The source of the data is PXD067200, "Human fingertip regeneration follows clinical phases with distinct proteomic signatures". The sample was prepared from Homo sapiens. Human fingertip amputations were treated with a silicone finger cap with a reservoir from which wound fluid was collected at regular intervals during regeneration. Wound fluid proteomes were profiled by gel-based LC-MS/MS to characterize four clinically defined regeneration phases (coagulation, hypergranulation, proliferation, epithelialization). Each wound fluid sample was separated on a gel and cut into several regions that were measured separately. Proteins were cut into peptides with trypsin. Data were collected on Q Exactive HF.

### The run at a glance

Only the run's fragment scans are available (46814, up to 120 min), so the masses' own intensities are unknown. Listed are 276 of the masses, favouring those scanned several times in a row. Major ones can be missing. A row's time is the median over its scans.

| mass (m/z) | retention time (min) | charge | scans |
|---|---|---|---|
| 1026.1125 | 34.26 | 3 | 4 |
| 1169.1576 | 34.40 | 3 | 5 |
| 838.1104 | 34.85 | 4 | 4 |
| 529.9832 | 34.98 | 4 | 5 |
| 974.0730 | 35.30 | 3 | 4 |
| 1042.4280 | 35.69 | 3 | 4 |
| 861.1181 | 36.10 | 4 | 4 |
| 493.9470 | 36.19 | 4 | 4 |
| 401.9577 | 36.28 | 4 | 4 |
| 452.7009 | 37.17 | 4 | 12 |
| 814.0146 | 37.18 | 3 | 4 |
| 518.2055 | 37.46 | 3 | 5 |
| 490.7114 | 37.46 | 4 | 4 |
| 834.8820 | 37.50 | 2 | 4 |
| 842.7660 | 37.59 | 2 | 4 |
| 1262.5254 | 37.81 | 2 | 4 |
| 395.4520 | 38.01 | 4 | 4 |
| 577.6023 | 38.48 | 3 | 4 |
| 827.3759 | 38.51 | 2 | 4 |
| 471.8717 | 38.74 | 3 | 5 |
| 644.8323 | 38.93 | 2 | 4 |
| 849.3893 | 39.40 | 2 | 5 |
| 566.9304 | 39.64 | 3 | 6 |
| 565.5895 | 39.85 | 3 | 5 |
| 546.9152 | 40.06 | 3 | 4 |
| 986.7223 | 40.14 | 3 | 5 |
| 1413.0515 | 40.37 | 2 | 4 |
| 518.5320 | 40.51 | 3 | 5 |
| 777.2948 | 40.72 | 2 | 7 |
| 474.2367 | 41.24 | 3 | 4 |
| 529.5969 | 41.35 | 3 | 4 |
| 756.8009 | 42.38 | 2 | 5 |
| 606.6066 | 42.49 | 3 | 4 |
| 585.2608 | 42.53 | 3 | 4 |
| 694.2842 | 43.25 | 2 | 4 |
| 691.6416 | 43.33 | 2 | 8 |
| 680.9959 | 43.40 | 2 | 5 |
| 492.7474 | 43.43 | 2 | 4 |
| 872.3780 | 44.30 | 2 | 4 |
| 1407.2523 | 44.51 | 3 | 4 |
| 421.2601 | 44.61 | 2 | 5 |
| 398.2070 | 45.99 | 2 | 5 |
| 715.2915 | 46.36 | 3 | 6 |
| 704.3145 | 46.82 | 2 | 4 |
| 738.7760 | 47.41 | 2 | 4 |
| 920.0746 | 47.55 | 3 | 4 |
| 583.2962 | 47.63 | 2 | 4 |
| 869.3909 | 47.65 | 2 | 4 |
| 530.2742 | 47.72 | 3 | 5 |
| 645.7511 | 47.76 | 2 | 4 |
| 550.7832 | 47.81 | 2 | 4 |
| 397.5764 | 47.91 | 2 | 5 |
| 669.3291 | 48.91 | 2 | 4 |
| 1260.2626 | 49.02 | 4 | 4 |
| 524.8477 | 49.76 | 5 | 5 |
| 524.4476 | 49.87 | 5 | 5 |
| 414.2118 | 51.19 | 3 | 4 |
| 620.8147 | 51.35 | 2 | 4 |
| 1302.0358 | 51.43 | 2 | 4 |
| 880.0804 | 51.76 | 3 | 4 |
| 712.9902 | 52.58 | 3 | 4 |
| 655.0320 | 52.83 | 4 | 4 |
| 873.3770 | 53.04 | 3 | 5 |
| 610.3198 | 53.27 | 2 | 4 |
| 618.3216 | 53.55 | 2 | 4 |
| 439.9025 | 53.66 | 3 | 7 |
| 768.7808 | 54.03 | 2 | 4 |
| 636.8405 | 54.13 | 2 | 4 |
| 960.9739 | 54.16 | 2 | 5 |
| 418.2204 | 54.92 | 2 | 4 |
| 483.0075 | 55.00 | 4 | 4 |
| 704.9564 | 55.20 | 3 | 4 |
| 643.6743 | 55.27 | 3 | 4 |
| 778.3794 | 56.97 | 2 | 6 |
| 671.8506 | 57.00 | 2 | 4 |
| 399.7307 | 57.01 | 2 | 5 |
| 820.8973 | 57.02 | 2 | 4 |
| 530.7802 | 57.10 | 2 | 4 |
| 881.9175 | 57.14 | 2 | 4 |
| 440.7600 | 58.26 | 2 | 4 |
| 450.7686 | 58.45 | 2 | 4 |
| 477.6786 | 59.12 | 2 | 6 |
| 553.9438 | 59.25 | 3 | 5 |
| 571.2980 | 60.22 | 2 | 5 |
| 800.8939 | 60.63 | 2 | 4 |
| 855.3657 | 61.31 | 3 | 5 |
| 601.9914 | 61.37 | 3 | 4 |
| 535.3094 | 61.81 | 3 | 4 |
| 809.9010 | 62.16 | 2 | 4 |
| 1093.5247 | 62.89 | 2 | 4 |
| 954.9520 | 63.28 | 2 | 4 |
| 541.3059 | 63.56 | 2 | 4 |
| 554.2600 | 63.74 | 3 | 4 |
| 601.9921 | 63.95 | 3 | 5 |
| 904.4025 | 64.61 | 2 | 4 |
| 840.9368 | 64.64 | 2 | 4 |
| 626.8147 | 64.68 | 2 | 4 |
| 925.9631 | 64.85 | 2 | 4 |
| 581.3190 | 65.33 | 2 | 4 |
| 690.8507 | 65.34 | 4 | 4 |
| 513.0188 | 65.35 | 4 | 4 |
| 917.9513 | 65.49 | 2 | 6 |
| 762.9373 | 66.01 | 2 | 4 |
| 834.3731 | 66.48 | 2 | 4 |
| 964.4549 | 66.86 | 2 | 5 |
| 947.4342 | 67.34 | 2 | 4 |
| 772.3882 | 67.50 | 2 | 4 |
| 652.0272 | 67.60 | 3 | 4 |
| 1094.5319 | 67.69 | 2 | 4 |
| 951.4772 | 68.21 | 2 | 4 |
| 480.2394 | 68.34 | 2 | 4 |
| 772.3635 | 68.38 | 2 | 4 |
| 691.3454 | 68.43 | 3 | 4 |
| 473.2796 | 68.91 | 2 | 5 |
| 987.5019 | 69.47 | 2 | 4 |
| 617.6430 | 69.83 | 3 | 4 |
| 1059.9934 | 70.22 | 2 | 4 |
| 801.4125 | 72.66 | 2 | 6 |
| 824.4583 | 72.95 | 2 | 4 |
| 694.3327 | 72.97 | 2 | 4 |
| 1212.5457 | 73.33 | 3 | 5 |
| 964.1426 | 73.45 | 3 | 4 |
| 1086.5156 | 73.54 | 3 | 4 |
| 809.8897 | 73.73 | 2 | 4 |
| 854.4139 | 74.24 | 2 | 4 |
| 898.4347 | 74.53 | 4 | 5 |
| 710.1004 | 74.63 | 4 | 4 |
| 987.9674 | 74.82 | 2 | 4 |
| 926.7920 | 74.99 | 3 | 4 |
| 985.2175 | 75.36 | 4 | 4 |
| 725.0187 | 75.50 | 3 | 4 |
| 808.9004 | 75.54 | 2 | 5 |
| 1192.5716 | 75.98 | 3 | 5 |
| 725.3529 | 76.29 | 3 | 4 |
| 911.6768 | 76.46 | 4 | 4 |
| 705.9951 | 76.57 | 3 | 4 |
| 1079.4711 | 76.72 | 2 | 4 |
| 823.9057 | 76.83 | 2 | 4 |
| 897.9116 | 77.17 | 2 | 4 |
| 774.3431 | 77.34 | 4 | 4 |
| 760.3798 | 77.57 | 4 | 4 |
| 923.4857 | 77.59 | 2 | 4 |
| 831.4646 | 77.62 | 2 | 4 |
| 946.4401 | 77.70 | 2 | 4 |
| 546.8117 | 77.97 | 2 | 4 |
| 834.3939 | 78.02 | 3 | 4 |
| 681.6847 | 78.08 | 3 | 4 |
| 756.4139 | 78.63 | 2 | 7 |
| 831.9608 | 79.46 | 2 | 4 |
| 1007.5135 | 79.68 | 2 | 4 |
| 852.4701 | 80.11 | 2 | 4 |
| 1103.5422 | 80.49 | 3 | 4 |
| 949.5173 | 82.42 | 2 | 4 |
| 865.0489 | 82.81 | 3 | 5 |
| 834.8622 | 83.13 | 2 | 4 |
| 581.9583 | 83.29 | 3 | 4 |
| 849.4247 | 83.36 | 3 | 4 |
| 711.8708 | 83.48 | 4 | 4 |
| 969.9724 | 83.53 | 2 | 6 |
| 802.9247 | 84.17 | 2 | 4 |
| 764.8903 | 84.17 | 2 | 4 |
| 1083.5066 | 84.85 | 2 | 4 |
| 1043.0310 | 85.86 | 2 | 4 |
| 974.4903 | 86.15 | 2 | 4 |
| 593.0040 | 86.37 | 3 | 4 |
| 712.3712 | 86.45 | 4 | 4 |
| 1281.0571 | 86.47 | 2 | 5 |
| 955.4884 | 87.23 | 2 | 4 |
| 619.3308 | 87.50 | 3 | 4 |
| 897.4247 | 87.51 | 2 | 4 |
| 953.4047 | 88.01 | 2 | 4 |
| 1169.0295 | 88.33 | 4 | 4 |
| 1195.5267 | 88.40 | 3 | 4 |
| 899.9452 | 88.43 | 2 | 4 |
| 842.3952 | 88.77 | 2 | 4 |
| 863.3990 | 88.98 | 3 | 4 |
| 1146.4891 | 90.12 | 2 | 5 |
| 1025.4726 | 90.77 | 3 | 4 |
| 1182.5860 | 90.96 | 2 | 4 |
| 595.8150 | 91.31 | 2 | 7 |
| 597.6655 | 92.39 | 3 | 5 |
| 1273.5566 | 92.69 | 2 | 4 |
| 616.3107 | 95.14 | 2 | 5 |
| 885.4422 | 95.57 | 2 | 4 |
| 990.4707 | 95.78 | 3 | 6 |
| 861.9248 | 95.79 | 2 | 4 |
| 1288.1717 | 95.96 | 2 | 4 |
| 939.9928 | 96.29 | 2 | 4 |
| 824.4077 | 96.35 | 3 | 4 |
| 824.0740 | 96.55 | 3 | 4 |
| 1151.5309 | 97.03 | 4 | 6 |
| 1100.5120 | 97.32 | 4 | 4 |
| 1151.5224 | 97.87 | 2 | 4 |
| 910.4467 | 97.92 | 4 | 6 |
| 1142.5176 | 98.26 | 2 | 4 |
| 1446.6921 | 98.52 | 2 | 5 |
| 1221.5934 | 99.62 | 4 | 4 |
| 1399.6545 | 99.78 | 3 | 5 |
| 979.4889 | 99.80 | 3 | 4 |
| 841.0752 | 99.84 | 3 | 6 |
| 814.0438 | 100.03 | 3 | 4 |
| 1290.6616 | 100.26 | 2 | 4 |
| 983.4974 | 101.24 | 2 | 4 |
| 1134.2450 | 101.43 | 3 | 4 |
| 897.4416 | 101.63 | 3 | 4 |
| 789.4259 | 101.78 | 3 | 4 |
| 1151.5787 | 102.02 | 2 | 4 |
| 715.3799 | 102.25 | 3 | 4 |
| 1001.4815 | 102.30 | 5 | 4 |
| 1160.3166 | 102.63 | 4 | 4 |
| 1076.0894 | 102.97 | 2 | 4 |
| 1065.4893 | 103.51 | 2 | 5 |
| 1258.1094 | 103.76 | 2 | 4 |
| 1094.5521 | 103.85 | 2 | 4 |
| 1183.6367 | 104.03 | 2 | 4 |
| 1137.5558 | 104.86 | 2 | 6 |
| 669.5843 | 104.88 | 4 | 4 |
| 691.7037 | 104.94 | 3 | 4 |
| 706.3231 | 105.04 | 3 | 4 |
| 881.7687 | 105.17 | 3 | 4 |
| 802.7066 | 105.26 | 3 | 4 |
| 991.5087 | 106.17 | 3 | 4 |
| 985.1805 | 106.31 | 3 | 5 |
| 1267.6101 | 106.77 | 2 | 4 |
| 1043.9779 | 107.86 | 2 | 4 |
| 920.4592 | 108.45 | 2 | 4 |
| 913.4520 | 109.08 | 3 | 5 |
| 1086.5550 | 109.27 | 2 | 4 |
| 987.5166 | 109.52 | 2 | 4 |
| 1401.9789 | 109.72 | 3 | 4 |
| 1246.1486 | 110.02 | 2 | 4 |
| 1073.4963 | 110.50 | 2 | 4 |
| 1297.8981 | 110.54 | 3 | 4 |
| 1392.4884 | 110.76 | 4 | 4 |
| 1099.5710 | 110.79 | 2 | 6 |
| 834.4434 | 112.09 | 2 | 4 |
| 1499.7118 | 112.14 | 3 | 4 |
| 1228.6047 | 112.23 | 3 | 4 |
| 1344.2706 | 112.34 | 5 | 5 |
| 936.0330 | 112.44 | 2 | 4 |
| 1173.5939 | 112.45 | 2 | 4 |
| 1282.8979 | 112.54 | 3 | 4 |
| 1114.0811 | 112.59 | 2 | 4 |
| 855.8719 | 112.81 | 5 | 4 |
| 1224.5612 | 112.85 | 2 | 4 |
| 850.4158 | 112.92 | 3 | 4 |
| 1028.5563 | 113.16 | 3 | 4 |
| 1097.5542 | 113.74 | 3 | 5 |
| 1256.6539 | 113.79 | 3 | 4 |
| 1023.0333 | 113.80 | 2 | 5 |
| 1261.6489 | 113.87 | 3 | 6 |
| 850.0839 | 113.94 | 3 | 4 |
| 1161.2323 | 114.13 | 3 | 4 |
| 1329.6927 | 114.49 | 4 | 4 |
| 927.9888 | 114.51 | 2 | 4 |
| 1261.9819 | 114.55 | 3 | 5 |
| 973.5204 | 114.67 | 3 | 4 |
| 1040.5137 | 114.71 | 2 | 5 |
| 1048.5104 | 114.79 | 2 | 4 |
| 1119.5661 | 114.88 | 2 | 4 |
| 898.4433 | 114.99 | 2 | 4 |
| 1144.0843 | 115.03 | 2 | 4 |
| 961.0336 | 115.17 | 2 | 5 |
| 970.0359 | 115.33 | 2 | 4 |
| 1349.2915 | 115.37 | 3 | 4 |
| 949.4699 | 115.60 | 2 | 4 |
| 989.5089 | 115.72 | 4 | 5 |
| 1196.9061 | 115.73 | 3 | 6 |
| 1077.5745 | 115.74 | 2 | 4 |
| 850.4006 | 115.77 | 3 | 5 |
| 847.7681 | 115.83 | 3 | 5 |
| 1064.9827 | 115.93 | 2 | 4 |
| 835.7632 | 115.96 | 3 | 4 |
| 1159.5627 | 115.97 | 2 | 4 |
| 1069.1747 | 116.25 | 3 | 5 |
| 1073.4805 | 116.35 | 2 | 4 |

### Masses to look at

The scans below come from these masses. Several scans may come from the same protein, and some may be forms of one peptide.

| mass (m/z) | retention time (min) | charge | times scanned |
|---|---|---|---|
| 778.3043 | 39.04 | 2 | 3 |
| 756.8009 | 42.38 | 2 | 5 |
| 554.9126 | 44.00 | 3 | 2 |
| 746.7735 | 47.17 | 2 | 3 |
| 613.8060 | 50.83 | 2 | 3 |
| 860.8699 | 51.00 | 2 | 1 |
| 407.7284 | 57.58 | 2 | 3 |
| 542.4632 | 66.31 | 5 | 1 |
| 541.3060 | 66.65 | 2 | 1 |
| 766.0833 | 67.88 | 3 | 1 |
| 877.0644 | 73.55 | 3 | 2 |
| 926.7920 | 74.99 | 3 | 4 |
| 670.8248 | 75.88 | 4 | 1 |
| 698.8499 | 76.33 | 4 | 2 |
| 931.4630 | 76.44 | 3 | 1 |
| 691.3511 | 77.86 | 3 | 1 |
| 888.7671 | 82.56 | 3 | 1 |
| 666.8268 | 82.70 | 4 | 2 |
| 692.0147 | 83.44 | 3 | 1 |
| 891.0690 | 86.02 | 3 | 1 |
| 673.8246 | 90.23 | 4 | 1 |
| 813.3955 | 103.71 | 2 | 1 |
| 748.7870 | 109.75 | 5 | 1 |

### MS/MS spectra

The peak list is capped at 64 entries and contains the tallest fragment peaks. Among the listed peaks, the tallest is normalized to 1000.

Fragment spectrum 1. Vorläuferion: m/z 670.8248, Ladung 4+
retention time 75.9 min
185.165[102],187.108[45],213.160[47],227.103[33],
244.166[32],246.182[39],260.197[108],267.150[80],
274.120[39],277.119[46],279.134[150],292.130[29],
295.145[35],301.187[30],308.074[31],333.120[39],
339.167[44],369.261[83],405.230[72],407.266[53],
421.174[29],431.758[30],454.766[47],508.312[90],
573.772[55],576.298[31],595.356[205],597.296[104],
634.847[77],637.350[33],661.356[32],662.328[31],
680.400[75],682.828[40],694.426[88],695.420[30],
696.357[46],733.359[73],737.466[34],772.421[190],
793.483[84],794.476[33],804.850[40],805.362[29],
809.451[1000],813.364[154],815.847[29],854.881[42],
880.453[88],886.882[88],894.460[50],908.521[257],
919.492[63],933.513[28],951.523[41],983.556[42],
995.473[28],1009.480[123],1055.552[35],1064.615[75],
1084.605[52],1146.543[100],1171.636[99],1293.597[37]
Proposed sequence: no reliable match

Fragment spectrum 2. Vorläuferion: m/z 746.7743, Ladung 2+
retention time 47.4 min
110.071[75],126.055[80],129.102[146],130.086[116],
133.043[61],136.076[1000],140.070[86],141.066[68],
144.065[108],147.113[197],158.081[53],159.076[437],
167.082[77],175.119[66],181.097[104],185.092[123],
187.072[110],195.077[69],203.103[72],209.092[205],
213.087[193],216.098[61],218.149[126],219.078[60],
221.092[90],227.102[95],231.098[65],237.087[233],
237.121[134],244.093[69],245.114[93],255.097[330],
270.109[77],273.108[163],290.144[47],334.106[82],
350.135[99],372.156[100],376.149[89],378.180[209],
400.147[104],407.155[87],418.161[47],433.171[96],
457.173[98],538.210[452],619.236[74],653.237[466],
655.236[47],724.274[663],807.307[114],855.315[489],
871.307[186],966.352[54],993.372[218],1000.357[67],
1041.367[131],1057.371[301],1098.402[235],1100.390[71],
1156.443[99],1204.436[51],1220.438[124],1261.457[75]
Proposed sequence: [+42.0106]-ETYGEM[+15.9949]ADC[+57.0215]C[+57.0215]AK, probability 85%
Ions assigned: 147.113 y1; 218.149 y2; 378.180 y3; 538.210 y4; 653.237 y5; 724.274 y6; 871.307 y7; 1000.357 y8; 1057.371 y9; 1220.438 y10; 273.108 b2; 129.102 y1-H2O; 130.086 y1-NH3; 807.307 y7-CH4SO; 993.372 y9-CH4SO; 1156.443 y10-CH4SO; 255.097 b2-H2O; 418.161 b3-H2O; 144.065 a1; 245.114 a2; 159.076 int. GE-CO; 187.072 int. GE; 219.078 int. M[+15.9949]A; 221.092 int. YG; 334.106 int. GEM[+15.9949]; 350.135 int. YGE; 133.043 imm(C(cam)); 136.076 imm(Y)

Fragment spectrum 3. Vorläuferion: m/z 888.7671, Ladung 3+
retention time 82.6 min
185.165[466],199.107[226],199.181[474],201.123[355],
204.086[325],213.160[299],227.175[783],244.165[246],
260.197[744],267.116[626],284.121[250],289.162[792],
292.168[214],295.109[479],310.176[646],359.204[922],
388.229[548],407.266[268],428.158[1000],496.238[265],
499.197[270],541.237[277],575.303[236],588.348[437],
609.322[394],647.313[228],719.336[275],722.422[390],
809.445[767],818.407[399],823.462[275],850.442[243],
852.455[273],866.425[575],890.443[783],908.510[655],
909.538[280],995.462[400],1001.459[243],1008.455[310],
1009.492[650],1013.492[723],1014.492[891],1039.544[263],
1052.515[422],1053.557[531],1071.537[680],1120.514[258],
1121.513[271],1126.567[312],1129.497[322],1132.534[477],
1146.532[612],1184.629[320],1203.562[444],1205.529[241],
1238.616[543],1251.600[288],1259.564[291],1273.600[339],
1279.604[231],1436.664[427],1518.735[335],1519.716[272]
Proposed sequence: none found

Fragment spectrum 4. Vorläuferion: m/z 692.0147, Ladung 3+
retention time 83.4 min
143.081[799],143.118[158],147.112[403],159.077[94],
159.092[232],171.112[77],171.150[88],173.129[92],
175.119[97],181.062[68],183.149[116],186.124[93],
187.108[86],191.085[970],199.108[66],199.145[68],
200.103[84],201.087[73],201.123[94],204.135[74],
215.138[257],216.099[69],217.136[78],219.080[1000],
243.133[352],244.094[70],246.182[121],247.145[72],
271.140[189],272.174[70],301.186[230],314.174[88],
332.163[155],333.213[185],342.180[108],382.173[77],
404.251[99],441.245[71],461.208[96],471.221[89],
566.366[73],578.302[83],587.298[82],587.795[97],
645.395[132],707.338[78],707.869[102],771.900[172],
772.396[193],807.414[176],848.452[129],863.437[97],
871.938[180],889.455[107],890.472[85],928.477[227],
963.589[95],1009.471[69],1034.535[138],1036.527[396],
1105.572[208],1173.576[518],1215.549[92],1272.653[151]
Proposed sequence: MSQGISSYLAWYQQKPGK as its M+2 isotope, probability 80%
Ions assigned: 147.112 y1; 204.135 y2; 301.186 y3; 848.452 y7; 1034.535 y8; 1105.572 y9; 863.437 y15 2+; 219.080 b2; 186.124 y2-H2O; 187.108 y2-NH3; 191.085 a2; 159.092 imm(W)

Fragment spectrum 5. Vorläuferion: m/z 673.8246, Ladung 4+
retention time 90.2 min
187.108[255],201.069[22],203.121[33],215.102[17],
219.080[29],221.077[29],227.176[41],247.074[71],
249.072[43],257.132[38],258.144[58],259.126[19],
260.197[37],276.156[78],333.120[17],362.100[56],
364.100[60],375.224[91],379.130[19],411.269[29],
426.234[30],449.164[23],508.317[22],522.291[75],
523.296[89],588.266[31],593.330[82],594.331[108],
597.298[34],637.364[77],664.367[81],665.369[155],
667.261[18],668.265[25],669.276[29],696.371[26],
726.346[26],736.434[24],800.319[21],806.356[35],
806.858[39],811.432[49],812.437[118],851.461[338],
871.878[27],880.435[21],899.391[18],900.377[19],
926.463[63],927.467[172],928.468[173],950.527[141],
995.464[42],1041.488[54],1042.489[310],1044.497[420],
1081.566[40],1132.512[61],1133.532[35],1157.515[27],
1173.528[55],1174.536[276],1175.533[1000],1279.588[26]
Proposed sequence: [+42.0106]-LVRPEVDVMC[+57.0215]TAFHDNEETFLK, probability 80%
Ions assigned: 260.197 y2; 880.435 y7; 995.464 y8; 1132.512 y9; 1279.588 y10; 726.346 y12 2+; 806.356 y13 2+; 871.878 y14 2+; 411.269 b3; 508.317 b4; 637.364 b5; 736.434 b6; 851.461 b7; 426.234 b7 2+; 950.527 b8; 1081.566 b9; 227.176 a2; 806.858 y13 2+ iso1

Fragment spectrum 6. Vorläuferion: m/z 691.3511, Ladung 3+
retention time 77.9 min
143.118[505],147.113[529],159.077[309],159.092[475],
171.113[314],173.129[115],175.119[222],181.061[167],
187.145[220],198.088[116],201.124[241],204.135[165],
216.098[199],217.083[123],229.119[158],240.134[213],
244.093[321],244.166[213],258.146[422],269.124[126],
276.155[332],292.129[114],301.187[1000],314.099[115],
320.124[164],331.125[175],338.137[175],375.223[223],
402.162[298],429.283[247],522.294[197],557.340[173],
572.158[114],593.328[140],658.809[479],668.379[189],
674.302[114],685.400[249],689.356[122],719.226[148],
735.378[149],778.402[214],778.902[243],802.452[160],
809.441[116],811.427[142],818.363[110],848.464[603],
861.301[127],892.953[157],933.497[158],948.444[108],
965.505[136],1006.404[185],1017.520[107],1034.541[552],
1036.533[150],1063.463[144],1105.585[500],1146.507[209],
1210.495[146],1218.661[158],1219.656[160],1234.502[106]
Proposed sequence: MSQGISSYLAWYQQKPGK, probability 99%
Ions assigned: 147.113 y1; 204.135 y2; 301.187 y3; 429.283 y4; 557.340 y5; 685.400 y6; 848.464 y7; 1034.541 y8; 1105.585 y9; 1218.661 y10; 778.402 y13 2+; 668.379 y6-NH3; 1017.520 y8-NH3; 240.134 int. GIS-H2O; 258.146 int. GIS; 320.124 int. SSY-H2O; 338.137 int. SSY; 159.092 imm(W); 778.902 y13 2+ iso1; 1219.656 y10 iso1

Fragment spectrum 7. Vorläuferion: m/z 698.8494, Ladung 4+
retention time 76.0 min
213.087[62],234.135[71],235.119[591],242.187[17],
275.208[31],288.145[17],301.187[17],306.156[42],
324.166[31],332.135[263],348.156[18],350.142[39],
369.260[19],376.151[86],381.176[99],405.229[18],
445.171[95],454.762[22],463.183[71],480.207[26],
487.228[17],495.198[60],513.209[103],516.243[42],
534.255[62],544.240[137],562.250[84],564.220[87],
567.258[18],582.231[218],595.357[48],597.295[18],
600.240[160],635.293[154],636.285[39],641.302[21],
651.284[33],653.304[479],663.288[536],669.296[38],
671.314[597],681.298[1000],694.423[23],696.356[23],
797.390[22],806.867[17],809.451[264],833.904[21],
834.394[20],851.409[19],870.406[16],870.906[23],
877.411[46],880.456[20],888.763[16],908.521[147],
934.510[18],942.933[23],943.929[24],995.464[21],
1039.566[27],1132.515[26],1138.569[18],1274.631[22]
Proposed sequence: LVRPEVDVMC[+57.0215]TAFHD[+14.0157]NEETFLKK, probability 35%
Ions assigned: 275.208 y2; 1274.631 y10; 797.390 y13 2+; 877.411 y14 2+; 942.933 y15 2+; 369.260 b3; 595.357 b5; 694.423 b6; 809.451 b7; 405.229 b7 2+; 908.521 b8; 454.762 b8 2+; 1039.566 b9

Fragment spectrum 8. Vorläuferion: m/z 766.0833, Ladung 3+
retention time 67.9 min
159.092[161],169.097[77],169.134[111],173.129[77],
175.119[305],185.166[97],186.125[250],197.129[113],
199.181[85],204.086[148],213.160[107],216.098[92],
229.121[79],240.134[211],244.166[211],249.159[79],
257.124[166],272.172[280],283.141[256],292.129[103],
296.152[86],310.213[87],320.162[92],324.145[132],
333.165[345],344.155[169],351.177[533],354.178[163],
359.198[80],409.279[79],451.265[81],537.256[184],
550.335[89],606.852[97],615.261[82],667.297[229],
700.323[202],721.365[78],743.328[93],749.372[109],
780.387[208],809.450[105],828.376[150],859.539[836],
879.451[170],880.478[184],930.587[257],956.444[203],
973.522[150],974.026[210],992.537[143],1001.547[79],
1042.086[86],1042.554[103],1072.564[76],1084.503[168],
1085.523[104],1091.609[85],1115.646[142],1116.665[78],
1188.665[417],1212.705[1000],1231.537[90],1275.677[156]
Proposed sequence: NVHWYQQKPGQAPVLVIYR, probability 99%
Ions assigned: 175.119 y1; 451.265 y3; 550.335 y4; 859.539 y7; 930.587 y8; 1115.646 y10; 1212.705 y11; 606.852 y11 2+; 973.522 y16 2+; 1042.086 y17 2+; 1091.609 y18 2+; 351.177 b3; 537.256 b4; 700.323 b5; 828.376 b6; 956.444 b7; 333.165 b3-H2O; 186.125 a2; 169.097 int. AP; 169.134 int. PV-CO; 185.166 int. VL-CO; 197.129 int. PV; 213.160 int. VL; 257.124 int. QQ; 283.141 int. PGQ; 292.129 int. YQ; 296.152 int. HW-CO; 310.213 int. PVL; 324.145 int. HW; 354.178 int. PGQA; 409.279 int. PVLV; 159.092 imm(W); 974.026 y16 2+ iso1

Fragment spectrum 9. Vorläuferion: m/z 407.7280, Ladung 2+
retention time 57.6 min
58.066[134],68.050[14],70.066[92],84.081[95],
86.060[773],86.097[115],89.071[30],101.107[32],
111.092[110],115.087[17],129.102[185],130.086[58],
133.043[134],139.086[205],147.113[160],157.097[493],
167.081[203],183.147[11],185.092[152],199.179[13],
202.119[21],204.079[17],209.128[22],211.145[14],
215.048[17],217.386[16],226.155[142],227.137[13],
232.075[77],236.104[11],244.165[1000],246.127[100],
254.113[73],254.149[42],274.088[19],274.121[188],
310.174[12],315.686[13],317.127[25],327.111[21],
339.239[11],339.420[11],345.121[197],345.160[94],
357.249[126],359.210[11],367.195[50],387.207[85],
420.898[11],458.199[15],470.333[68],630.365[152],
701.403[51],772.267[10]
Proposed sequence: [+42.0106]-AAC[+57.0215]LLPK, probability 90%
Ions assigned: 147.113 y1; 244.165 y2; 357.249 y3; 470.333 y4; 630.365 y5; 315.686 y5 2+; 701.403 y6; 185.092 b2; 345.121 b3; 129.102 y1-H2O; 130.086 y1-NH3; 226.155 y2-H2O; 227.137 y2-NH3; 339.239 y3-H2O; 167.081 b2-H2O; 327.111 b3-H2O; 86.060 a1; 157.097 a2; 317.127 a3; 183.147 int. LP-CO; 204.079 int. AC[+57.0215]-CO; 211.145 int. LP; 232.075 int. AC[+57.0215]; 246.127 int. C[+57.0215]L-CO; 274.121 int. C[+57.0215]L; 345.160 int. AC[+57.0215]L; 387.207 int. C[+57.0215]LL; 70.066 imm(P); 84.081 imm(K-NH3); 86.097 imm(L/I); 101.107 imm(K); 133.043 imm(C(cam))

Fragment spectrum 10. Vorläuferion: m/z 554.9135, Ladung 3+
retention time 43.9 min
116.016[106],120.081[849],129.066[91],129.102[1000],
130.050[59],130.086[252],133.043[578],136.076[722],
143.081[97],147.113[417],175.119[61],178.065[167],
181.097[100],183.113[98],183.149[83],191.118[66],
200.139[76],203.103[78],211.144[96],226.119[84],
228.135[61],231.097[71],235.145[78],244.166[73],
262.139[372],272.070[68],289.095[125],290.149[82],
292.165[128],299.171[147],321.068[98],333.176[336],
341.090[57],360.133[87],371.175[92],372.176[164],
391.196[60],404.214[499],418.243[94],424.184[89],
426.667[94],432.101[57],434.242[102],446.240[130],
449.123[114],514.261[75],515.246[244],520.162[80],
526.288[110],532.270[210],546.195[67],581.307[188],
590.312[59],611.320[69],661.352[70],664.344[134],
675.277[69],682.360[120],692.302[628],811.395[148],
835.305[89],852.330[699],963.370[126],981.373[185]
Proposed sequence: YKAAFTEC[+57.0215]C[+57.0215]QAADK, probability 99%
Ions assigned: 147.113 y1; 262.139 y2; 333.176 y3; 404.214 y4; 532.270 y5; 692.302 y6; 852.330 y7; 426.667 y7 2+; 981.373 y8; 292.165 b2; 434.242 b4; 581.307 b5; 682.360 b6; 811.395 b7; 129.102 y1-H2O; 130.086 y1-NH3; 514.261 y5-H2O; 515.246 y5-NH3; 675.277 y6-NH3; 835.305 y7-NH3; 963.370 y8-H2O; 664.344 b6-H2O; 143.081 int. AA; 200.139 int. KA; 203.103 int. TE-CO; 231.097 int. TE; 289.095 int. C[+57.0215]Q; 290.149 int. AAF; 321.068 int. C[+57.0215]C[+57.0215]; 360.133 int. C[+57.0215]QA; 391.196 int. AAFT; 418.243 int. KAAF; 449.123 int. C[+57.0215]C[+57.0215]Q; 520.162 int. C[+57.0215]C[+57.0215]QA; 120.081 imm(F); 133.043 imm(C(cam)); 136.076 imm(Y)

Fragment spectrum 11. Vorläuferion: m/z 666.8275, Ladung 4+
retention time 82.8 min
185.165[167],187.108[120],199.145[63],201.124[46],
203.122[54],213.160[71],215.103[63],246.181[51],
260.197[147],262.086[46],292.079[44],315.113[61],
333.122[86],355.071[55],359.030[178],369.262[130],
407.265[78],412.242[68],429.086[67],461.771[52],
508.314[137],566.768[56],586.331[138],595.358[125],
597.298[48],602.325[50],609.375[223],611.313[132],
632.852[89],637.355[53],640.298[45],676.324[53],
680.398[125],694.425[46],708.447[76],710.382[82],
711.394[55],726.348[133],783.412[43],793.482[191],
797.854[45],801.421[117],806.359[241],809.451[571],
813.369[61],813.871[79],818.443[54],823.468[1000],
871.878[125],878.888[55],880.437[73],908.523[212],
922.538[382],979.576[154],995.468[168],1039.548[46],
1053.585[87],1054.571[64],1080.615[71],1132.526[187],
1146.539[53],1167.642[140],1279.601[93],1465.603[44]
Proposed sequence: LVRPEVD[+14.0157]VMC[+57.0215]TAFHDNEETFLK, probability 50%; LVRPE[+14.0157]VDVMC[+57.0215]TAFHDNEETFLK, probability 35%
Ions assigned (first sequence): 260.197 y2; 407.265 y3; 508.314 y4; 637.355 y5; 880.437 y7; 995.468 y8; 1132.526 y9; 566.768 y9 2+; 1279.601 y10; 640.298 y10 2+; 726.348 y12 2+; 806.359 y13 2+; 871.878 y14 2+; 213.160 b2; 369.262 b3; 595.358 b5; 694.425 b6; 823.468 b7; 412.242 b7 2+; 922.538 b8; 461.771 b8 2+; 1053.585 b9; 797.854 y13-NH3 2+; 185.165 a2; 262.086 int. C[+57.0215]T; 292.079 int. MC[+57.0215]; 315.113 int. C[+57.0215]TA-H2O; 333.122 int. C[+57.0215]TA

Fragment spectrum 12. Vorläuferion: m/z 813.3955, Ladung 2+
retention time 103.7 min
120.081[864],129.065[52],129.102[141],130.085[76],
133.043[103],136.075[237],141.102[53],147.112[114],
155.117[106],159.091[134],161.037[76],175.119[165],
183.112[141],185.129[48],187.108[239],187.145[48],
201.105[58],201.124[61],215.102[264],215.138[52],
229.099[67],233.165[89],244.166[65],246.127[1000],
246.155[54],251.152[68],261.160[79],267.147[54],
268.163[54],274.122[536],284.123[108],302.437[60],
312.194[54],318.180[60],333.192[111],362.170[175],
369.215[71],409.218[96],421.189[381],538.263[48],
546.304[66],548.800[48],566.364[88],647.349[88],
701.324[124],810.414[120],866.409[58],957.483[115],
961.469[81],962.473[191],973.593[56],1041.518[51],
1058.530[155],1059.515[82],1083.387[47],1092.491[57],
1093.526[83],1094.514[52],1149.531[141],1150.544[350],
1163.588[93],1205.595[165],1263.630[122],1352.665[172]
Proposed sequence: C[+57.0215]LFFTFYTNVWK, probability 99%
Ions assigned: 147.112 y1; 333.192 y2; 546.304 y4; 647.349 y5; 810.414 y6; 957.483 y7; 1058.530 y8; 1205.595 y9; 1352.665 y10; 274.122 b2; 421.189 b3; 129.102 y1-H2O; 130.085 y1-NH3; 133.043 a1; 246.127 a2; 233.165 int. LF-CO; 261.160 int. LF; 120.081 imm(F); 136.075 imm(Y); 159.091 imm(W)

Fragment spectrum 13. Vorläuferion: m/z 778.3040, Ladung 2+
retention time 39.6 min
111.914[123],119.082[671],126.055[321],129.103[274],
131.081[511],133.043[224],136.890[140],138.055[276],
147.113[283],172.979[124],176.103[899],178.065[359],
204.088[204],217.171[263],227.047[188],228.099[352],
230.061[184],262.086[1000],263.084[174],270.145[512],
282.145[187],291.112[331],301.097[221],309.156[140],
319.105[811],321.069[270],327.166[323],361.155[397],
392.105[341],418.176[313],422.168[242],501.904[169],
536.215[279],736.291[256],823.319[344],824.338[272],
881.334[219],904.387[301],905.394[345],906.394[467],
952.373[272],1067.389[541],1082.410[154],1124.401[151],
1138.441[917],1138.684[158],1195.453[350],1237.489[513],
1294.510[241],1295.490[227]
Proposed sequence: [+57.0215]-TC[+57.0215]VADESAENC[+57.0215]DK, probability 60%; TC[+57.0215]VAD[+57.0215]ESAENC[+57.0215]DK, probability 10%
Ions assigned (first sequence): 147.113 y1; 422.168 y3; 536.215 y4; 736.291 y6; 823.319 y7; 952.373 y8; 1067.389 y9; 1138.441 y10; 1237.489 y11; 319.105 b2; 418.176 b3; 129.103 y1-H2O; 301.097 b2-H2O; 131.081 a1; 291.112 a2; 133.043 imm(C(cam))

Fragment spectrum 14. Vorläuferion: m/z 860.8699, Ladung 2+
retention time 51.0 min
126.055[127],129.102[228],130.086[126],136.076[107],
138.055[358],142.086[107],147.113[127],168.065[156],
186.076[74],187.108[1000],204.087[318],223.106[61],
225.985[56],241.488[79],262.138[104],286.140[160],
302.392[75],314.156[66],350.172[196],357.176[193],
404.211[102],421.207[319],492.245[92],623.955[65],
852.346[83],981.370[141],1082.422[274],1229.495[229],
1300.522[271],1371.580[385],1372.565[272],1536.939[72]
Relative to scan 10, the neutral mass is about 58.01 Da heavier. Recurring here: that scan's y1, y2, y4, y7 and y8. Moved by the same mass: scan 10's b2 to 350.172, b4 to 492.245.
Proposed sequence: YK[+58.0055]AAFTEC[+57.0215]C[+57.0215]QAADK, probability 70%
Ions assigned: 147.113 y1; 262.138 y2; 404.211 y4; 852.346 y7; 981.370 y8; 1082.422 y9; 1229.495 y10; 1300.522 y11; 1371.580 y12; 350.172 b2; 421.207 b3; 492.245 b4; 129.102 y1-H2O; 130.086 y1-NH3; 136.076 imm(Y)

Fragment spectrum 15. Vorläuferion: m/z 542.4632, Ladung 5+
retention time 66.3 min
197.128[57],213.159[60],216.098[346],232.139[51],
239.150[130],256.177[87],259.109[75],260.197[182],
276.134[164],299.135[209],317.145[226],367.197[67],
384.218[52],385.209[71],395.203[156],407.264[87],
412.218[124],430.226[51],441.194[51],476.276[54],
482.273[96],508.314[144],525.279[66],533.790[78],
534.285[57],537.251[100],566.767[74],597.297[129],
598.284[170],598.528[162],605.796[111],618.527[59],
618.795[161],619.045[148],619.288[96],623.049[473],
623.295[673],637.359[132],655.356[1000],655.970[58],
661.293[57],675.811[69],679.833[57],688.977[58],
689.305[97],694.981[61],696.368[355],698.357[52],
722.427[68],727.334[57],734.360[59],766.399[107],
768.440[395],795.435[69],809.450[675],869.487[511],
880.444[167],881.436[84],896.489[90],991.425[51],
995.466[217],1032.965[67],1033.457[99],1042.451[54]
Proposed sequence: unassigned

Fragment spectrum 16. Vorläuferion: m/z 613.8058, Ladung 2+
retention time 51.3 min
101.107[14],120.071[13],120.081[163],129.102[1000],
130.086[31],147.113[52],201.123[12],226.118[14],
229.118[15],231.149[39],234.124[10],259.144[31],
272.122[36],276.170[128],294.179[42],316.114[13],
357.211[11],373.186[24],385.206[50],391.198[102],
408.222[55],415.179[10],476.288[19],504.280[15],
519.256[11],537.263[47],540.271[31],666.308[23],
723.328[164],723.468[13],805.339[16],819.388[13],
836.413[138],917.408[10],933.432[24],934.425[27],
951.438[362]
Proposed sequence: FKDLGEENFK, probability 99%
Ions assigned: 147.113 y1; 294.179 y2; 408.222 y3; 537.263 y4; 666.308 y5; 723.328 y6; 836.413 y7; 951.438 y8; 540.271 y9 2+; 276.170 b2; 391.198 b3; 504.280 b4; 819.388 b7; 933.432 b8; 129.102 y1-H2O; 130.086 y1-NH3; 519.256 y4-H2O; 259.144 b2-NH3; 373.186 b3-H2O; 476.288 a4; 201.123 int. DL-CO; 229.118 int. DL; 316.114 int. GEE; 357.211 int. KDL; 415.179 int. DLGE; 101.107 imm(K); 120.081 imm(F)

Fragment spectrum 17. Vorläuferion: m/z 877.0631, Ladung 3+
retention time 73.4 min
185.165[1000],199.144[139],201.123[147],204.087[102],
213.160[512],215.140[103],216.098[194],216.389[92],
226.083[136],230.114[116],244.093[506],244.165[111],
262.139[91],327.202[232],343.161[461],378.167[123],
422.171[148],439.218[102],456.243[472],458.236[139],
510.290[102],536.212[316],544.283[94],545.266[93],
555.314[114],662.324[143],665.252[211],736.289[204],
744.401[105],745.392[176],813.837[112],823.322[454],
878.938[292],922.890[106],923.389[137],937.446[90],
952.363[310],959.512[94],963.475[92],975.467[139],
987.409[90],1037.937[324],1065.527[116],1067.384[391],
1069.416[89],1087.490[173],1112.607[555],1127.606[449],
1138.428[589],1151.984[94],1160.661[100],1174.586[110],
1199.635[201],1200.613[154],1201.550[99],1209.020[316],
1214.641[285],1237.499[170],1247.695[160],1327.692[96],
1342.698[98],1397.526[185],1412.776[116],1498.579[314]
Proposed sequence: LVNEVTEFAKTC[+57.0215]VADESAENC[+57.0215]DK, probability 99%
Ions assigned: 262.139 y2; 422.171 y3; 536.212 y4; 665.252 y5; 736.289 y6; 823.322 y7; 952.363 y8; 1067.384 y9; 1138.428 y10; 1237.499 y11; 1397.526 y12; 1498.579 y13; 813.837 y14 2+; 922.890 y16 2+; 987.409 y17 2+; 1037.937 y18 2+; 1151.984 y20 2+; 1209.020 y21 2+; 213.160 b2; 327.202 b3; 456.243 b4; 555.314 b5; 439.218 b4-NH3; 1214.641 b11-H2O; 185.165 a2; 201.123 int. VT; 216.098 int. NE-CO; 226.083 int. NE-H2O; 244.093 int. NE; 343.161 int. VNE; 378.167 int. TEF; 923.389 y16 2+ iso1

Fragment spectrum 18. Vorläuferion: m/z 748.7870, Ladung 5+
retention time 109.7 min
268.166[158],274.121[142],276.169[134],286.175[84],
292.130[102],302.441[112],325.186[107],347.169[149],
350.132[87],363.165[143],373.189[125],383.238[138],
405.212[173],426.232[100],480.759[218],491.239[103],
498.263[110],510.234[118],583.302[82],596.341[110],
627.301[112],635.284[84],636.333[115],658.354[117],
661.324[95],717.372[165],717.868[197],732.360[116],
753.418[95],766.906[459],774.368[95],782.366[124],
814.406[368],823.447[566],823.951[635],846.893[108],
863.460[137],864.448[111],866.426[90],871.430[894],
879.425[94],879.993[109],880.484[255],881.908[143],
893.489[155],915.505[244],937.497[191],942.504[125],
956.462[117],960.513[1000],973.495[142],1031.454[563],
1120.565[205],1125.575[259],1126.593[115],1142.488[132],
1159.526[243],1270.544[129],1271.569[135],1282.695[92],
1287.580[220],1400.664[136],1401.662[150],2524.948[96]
Proposed sequence: FKDLGEENFK[+42.0106]ALVLIAFAQYLQQC[+57.0215]PFEDHVK, probability 15%; FK[+42.0106]DLGEENFKALVLIAFAQYLQQC[+57.0215]PFEDHVK, probability 15%
Ions assigned (first sequence): 383.238 y3; 498.263 y4; 627.301 y5; 774.368 y6; 871.430 y7; 1031.454 y8; 1159.526 y9; 1287.580 y10; 1400.664 y11; 782.366 y12 2+; 881.908 y14 2+; 276.169 b2; 661.324 b11 2+; 717.868 b12 2+; 823.951 b14 2+; 880.484 b15 2+; 1142.488 y9-NH3; 1270.544 y10-NH3; 635.284 y10-H2O 2+; 373.189 b3-H2O; 1282.695 b22-NH3 2+; 347.169 int. FAQ; 363.165 int. AQY; 405.212 int. QYL; 510.234 int. FAQY; 1401.662 y11 iso1

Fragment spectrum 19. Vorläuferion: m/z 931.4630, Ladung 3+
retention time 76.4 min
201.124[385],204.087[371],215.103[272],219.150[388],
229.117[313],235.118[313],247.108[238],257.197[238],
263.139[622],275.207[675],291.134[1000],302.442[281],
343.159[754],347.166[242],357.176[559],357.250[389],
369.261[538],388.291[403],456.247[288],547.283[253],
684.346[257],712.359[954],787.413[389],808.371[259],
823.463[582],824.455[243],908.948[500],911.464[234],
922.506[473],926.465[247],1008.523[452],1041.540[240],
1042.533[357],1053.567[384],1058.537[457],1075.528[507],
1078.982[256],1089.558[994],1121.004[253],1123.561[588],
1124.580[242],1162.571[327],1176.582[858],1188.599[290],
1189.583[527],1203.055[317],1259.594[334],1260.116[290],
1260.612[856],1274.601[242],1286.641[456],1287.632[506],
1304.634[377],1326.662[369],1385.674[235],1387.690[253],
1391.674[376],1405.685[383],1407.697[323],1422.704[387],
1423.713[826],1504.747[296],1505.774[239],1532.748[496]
Proposed sequence: LVRPE[+14.0157]VDVMC[+57.0215]TAFHDNEETFLKK, probability 25%; LVRPEVD[+14.0157]VMC[+57.0215]TAFHDNEETFLKK, probability 10%
Ions assigned (first sequence): 275.207 y2; 388.291 y3; 1008.523 y8; 1123.561 y9; 1260.612 y10; 1407.697 y11; 369.261 b3; 823.463 b7; 1053.567 b9; 1385.674 b12; 1532.748 b13; 1078.982 b18 2+; 1203.055 b20 2+; 1259.594 b21 2+; 257.197 y2-H2O; 684.346 b12-H2O 2+; 1121.004 b19-NH3 2+

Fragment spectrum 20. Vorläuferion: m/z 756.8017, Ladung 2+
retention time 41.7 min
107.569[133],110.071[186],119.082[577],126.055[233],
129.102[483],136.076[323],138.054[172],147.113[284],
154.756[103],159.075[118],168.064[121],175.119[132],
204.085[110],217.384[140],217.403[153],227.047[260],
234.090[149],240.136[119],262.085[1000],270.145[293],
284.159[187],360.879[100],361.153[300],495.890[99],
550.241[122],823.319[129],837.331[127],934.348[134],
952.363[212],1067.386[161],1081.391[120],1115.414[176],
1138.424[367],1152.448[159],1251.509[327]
Proposed sequence: unidentified

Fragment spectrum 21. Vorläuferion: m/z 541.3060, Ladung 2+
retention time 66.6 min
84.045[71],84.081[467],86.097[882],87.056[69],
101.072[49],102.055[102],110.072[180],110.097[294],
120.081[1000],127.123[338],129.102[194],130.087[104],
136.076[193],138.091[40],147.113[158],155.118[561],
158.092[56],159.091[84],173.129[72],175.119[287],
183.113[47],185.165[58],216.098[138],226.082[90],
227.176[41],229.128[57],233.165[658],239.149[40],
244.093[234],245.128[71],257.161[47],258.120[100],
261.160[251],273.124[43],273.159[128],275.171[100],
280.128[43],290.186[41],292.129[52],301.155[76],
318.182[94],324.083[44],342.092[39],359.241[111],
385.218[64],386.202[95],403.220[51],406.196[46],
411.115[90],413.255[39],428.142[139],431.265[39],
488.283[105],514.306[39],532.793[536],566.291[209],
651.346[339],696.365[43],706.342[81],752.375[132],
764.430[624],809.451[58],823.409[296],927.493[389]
Proposed sequence: [+26.0157]-KYLYEIAR, probability 90%
Ions assigned: 175.119 y1; 359.241 y3; 488.283 y4; 651.346 y5; 764.430 y6; 927.493 y7; 155.118 b1; 318.182 b2; 431.265 b3; 158.092 y1-NH3; 229.128 y2-NH3; 301.155 b2-NH3; 413.255 b3-H2O; 706.342 b5-NH3; 127.123 a1; 290.186 a2; 532.793 precursor-NH3 2+; 406.196 int. LYE; 84.045 imm(E-H2O); 84.081 imm(K-NH3); 86.097 imm(L/I); 102.055 imm(E); 136.076 imm(Y)

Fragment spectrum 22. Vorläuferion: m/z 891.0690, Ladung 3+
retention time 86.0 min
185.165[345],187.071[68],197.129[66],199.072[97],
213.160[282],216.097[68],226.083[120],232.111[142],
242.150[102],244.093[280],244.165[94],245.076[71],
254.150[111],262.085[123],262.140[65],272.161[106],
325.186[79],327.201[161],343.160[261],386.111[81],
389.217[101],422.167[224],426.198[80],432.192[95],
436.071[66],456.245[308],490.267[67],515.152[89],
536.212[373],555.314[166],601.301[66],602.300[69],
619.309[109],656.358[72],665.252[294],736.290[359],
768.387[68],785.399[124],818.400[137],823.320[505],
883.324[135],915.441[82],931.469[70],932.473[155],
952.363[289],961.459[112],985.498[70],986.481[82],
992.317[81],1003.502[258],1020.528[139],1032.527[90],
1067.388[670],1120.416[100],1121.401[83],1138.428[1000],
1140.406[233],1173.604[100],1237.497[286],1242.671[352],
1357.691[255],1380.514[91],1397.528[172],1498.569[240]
Proposed sequence: no peptide assigned

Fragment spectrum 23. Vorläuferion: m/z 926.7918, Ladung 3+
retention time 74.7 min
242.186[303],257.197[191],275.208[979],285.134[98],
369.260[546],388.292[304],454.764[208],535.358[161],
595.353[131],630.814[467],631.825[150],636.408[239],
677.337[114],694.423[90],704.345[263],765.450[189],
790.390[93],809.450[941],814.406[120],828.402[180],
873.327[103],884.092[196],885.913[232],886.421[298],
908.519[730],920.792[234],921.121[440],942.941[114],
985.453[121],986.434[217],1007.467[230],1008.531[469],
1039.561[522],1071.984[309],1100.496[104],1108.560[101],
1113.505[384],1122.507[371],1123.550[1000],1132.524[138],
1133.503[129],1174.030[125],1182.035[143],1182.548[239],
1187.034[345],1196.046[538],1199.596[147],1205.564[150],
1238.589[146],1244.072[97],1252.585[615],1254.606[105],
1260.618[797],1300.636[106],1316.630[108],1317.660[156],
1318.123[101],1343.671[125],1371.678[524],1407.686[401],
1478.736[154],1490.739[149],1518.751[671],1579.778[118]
Proposed sequence: LVRPEVDVMC[+57.0215]TAFHDNEETFLKK, probability 99%
Ions assigned: 275.208 y2; 388.292 y3; 535.358 y4; 636.408 y5; 765.450 y6; 1008.531 y8; 1123.550 y9; 1260.618 y10; 630.814 y10 2+; 1407.686 y11; 704.345 y11 2+; 1478.736 y12; 1579.778 y13; 790.390 y13 2+; 985.453 y16 2+; 1205.564 y20 2+; 369.260 b3; 595.353 b5; 694.423 b6; 809.450 b7; 908.519 b8; 454.764 b8 2+; 1039.561 b9; 1199.596 b10; 1300.636 b11; 1371.678 b12; 1518.751 b13; 828.402 b14 2+; 885.913 b15 2+; 942.941 b16 2+; 1007.467 b17 2+; 1071.984 b18 2+; 1122.507 b19 2+; 1196.046 b20 2+; 1252.585 b21 2+; 1316.630 b22 2+; 257.197 y2-H2O; 1182.548 b10-NH3; 677.337 b12-H2O 2+; 1113.505 b19-H2O 2+; 1187.034 b20-H2O 2+; 1244.072 b21-NH3 2+; 1343.671 a12; 1490.739 a13; 920.792 precursor-H2O 3+; 921.121 precursor-NH3 3+; 242.186 int. LK; 285.134 int. FH; 886.421 b15 2+ iso1

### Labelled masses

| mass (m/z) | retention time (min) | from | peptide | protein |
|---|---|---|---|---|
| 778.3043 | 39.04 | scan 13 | [+57.0215]-TC[+57.0215]VADESAENC[+57.0215]DK (uncertain) | ALB, if the peptide is right |
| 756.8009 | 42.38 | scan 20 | no label | - |
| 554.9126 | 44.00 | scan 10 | YKAAFTEC[+57.0215]C[+57.0215]QAADK | ALB |
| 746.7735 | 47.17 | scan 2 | [+42.0106]-ETYGEM[+15.9949]ADC[+57.0215]C[+57.0215]AK | ALB |
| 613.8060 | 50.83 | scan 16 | FKDLGEENFK | ALB |
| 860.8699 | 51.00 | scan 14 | YK[+58.0055]AAFTEC[+57.0215]C[+57.0215]QAADK (uncertain) | ALB, if the peptide is right |
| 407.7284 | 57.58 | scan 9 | [+42.0106]-AAC[+57.0215]LLPK | ALB |
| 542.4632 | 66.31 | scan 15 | no label | - |
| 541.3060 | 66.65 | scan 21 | [+26.0157]-KYLYEIAR | ALB |
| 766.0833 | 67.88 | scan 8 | NVHWYQQKPGQAPVLVIYR | IGLV3-9 |
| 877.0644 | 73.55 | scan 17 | LVNEVTEFAKTC[+57.0215]VADESAENC[+57.0215]DK | ALB |
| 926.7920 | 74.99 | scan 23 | LVRPEVDVMC[+57.0215]TAFHDNEETFLKK | ALB |
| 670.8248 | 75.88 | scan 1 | no label | - |
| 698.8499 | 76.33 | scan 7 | LVRPEVDVMC[+57.0215]TAFHD[+14.0157]NEETFLKK (only a guess) | ALB, if the peptide is right |
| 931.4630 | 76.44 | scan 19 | LVRPE[+14.0157]VDVMC[+57.0215]TAFHDNEETFLKK (only a guess) | ALB, if the peptide is right |
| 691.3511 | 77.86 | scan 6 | MSQGISSYLAWYQQKPGK | IGKV1D-8 |
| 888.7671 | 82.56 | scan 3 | no label | - |
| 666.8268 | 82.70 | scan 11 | LVRPEVD[+14.0157]VMC[+57.0215]TAFHDNEETFLK (site uncertain) | ALB |
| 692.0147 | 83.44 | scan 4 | MSQGISSYLAWYQQKPGK as its M+2 isotope (uncertain) | IGKV1D-8, if the peptide is right |
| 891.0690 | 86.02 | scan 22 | no label | - |
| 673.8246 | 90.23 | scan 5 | [+42.0106]-LVRPEVDVMC[+57.0215]TAFHDNEETFLK (uncertain) | ALB, if the peptide is right |
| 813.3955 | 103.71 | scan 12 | C[+57.0215]LFFTFYTNVWK | KLKB1 |
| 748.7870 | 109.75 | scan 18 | FKDLGEENFK[+42.0106]ALVLIAFAQYLQQC[+57.0215]PFEDHVK (only a guess) | ALB, if the peptide is right |

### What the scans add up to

- Scans 2, 9, 10, 11, 16, 17, 21 and 23: 8 peptides of Albumin (ALB, P02768). These scans cover residues 35-44, 66-88, 106-117, 139-168 and 185-205 of its 609 residues. Scans 5, 7, 13, 14, 18 and 19 may belong here too.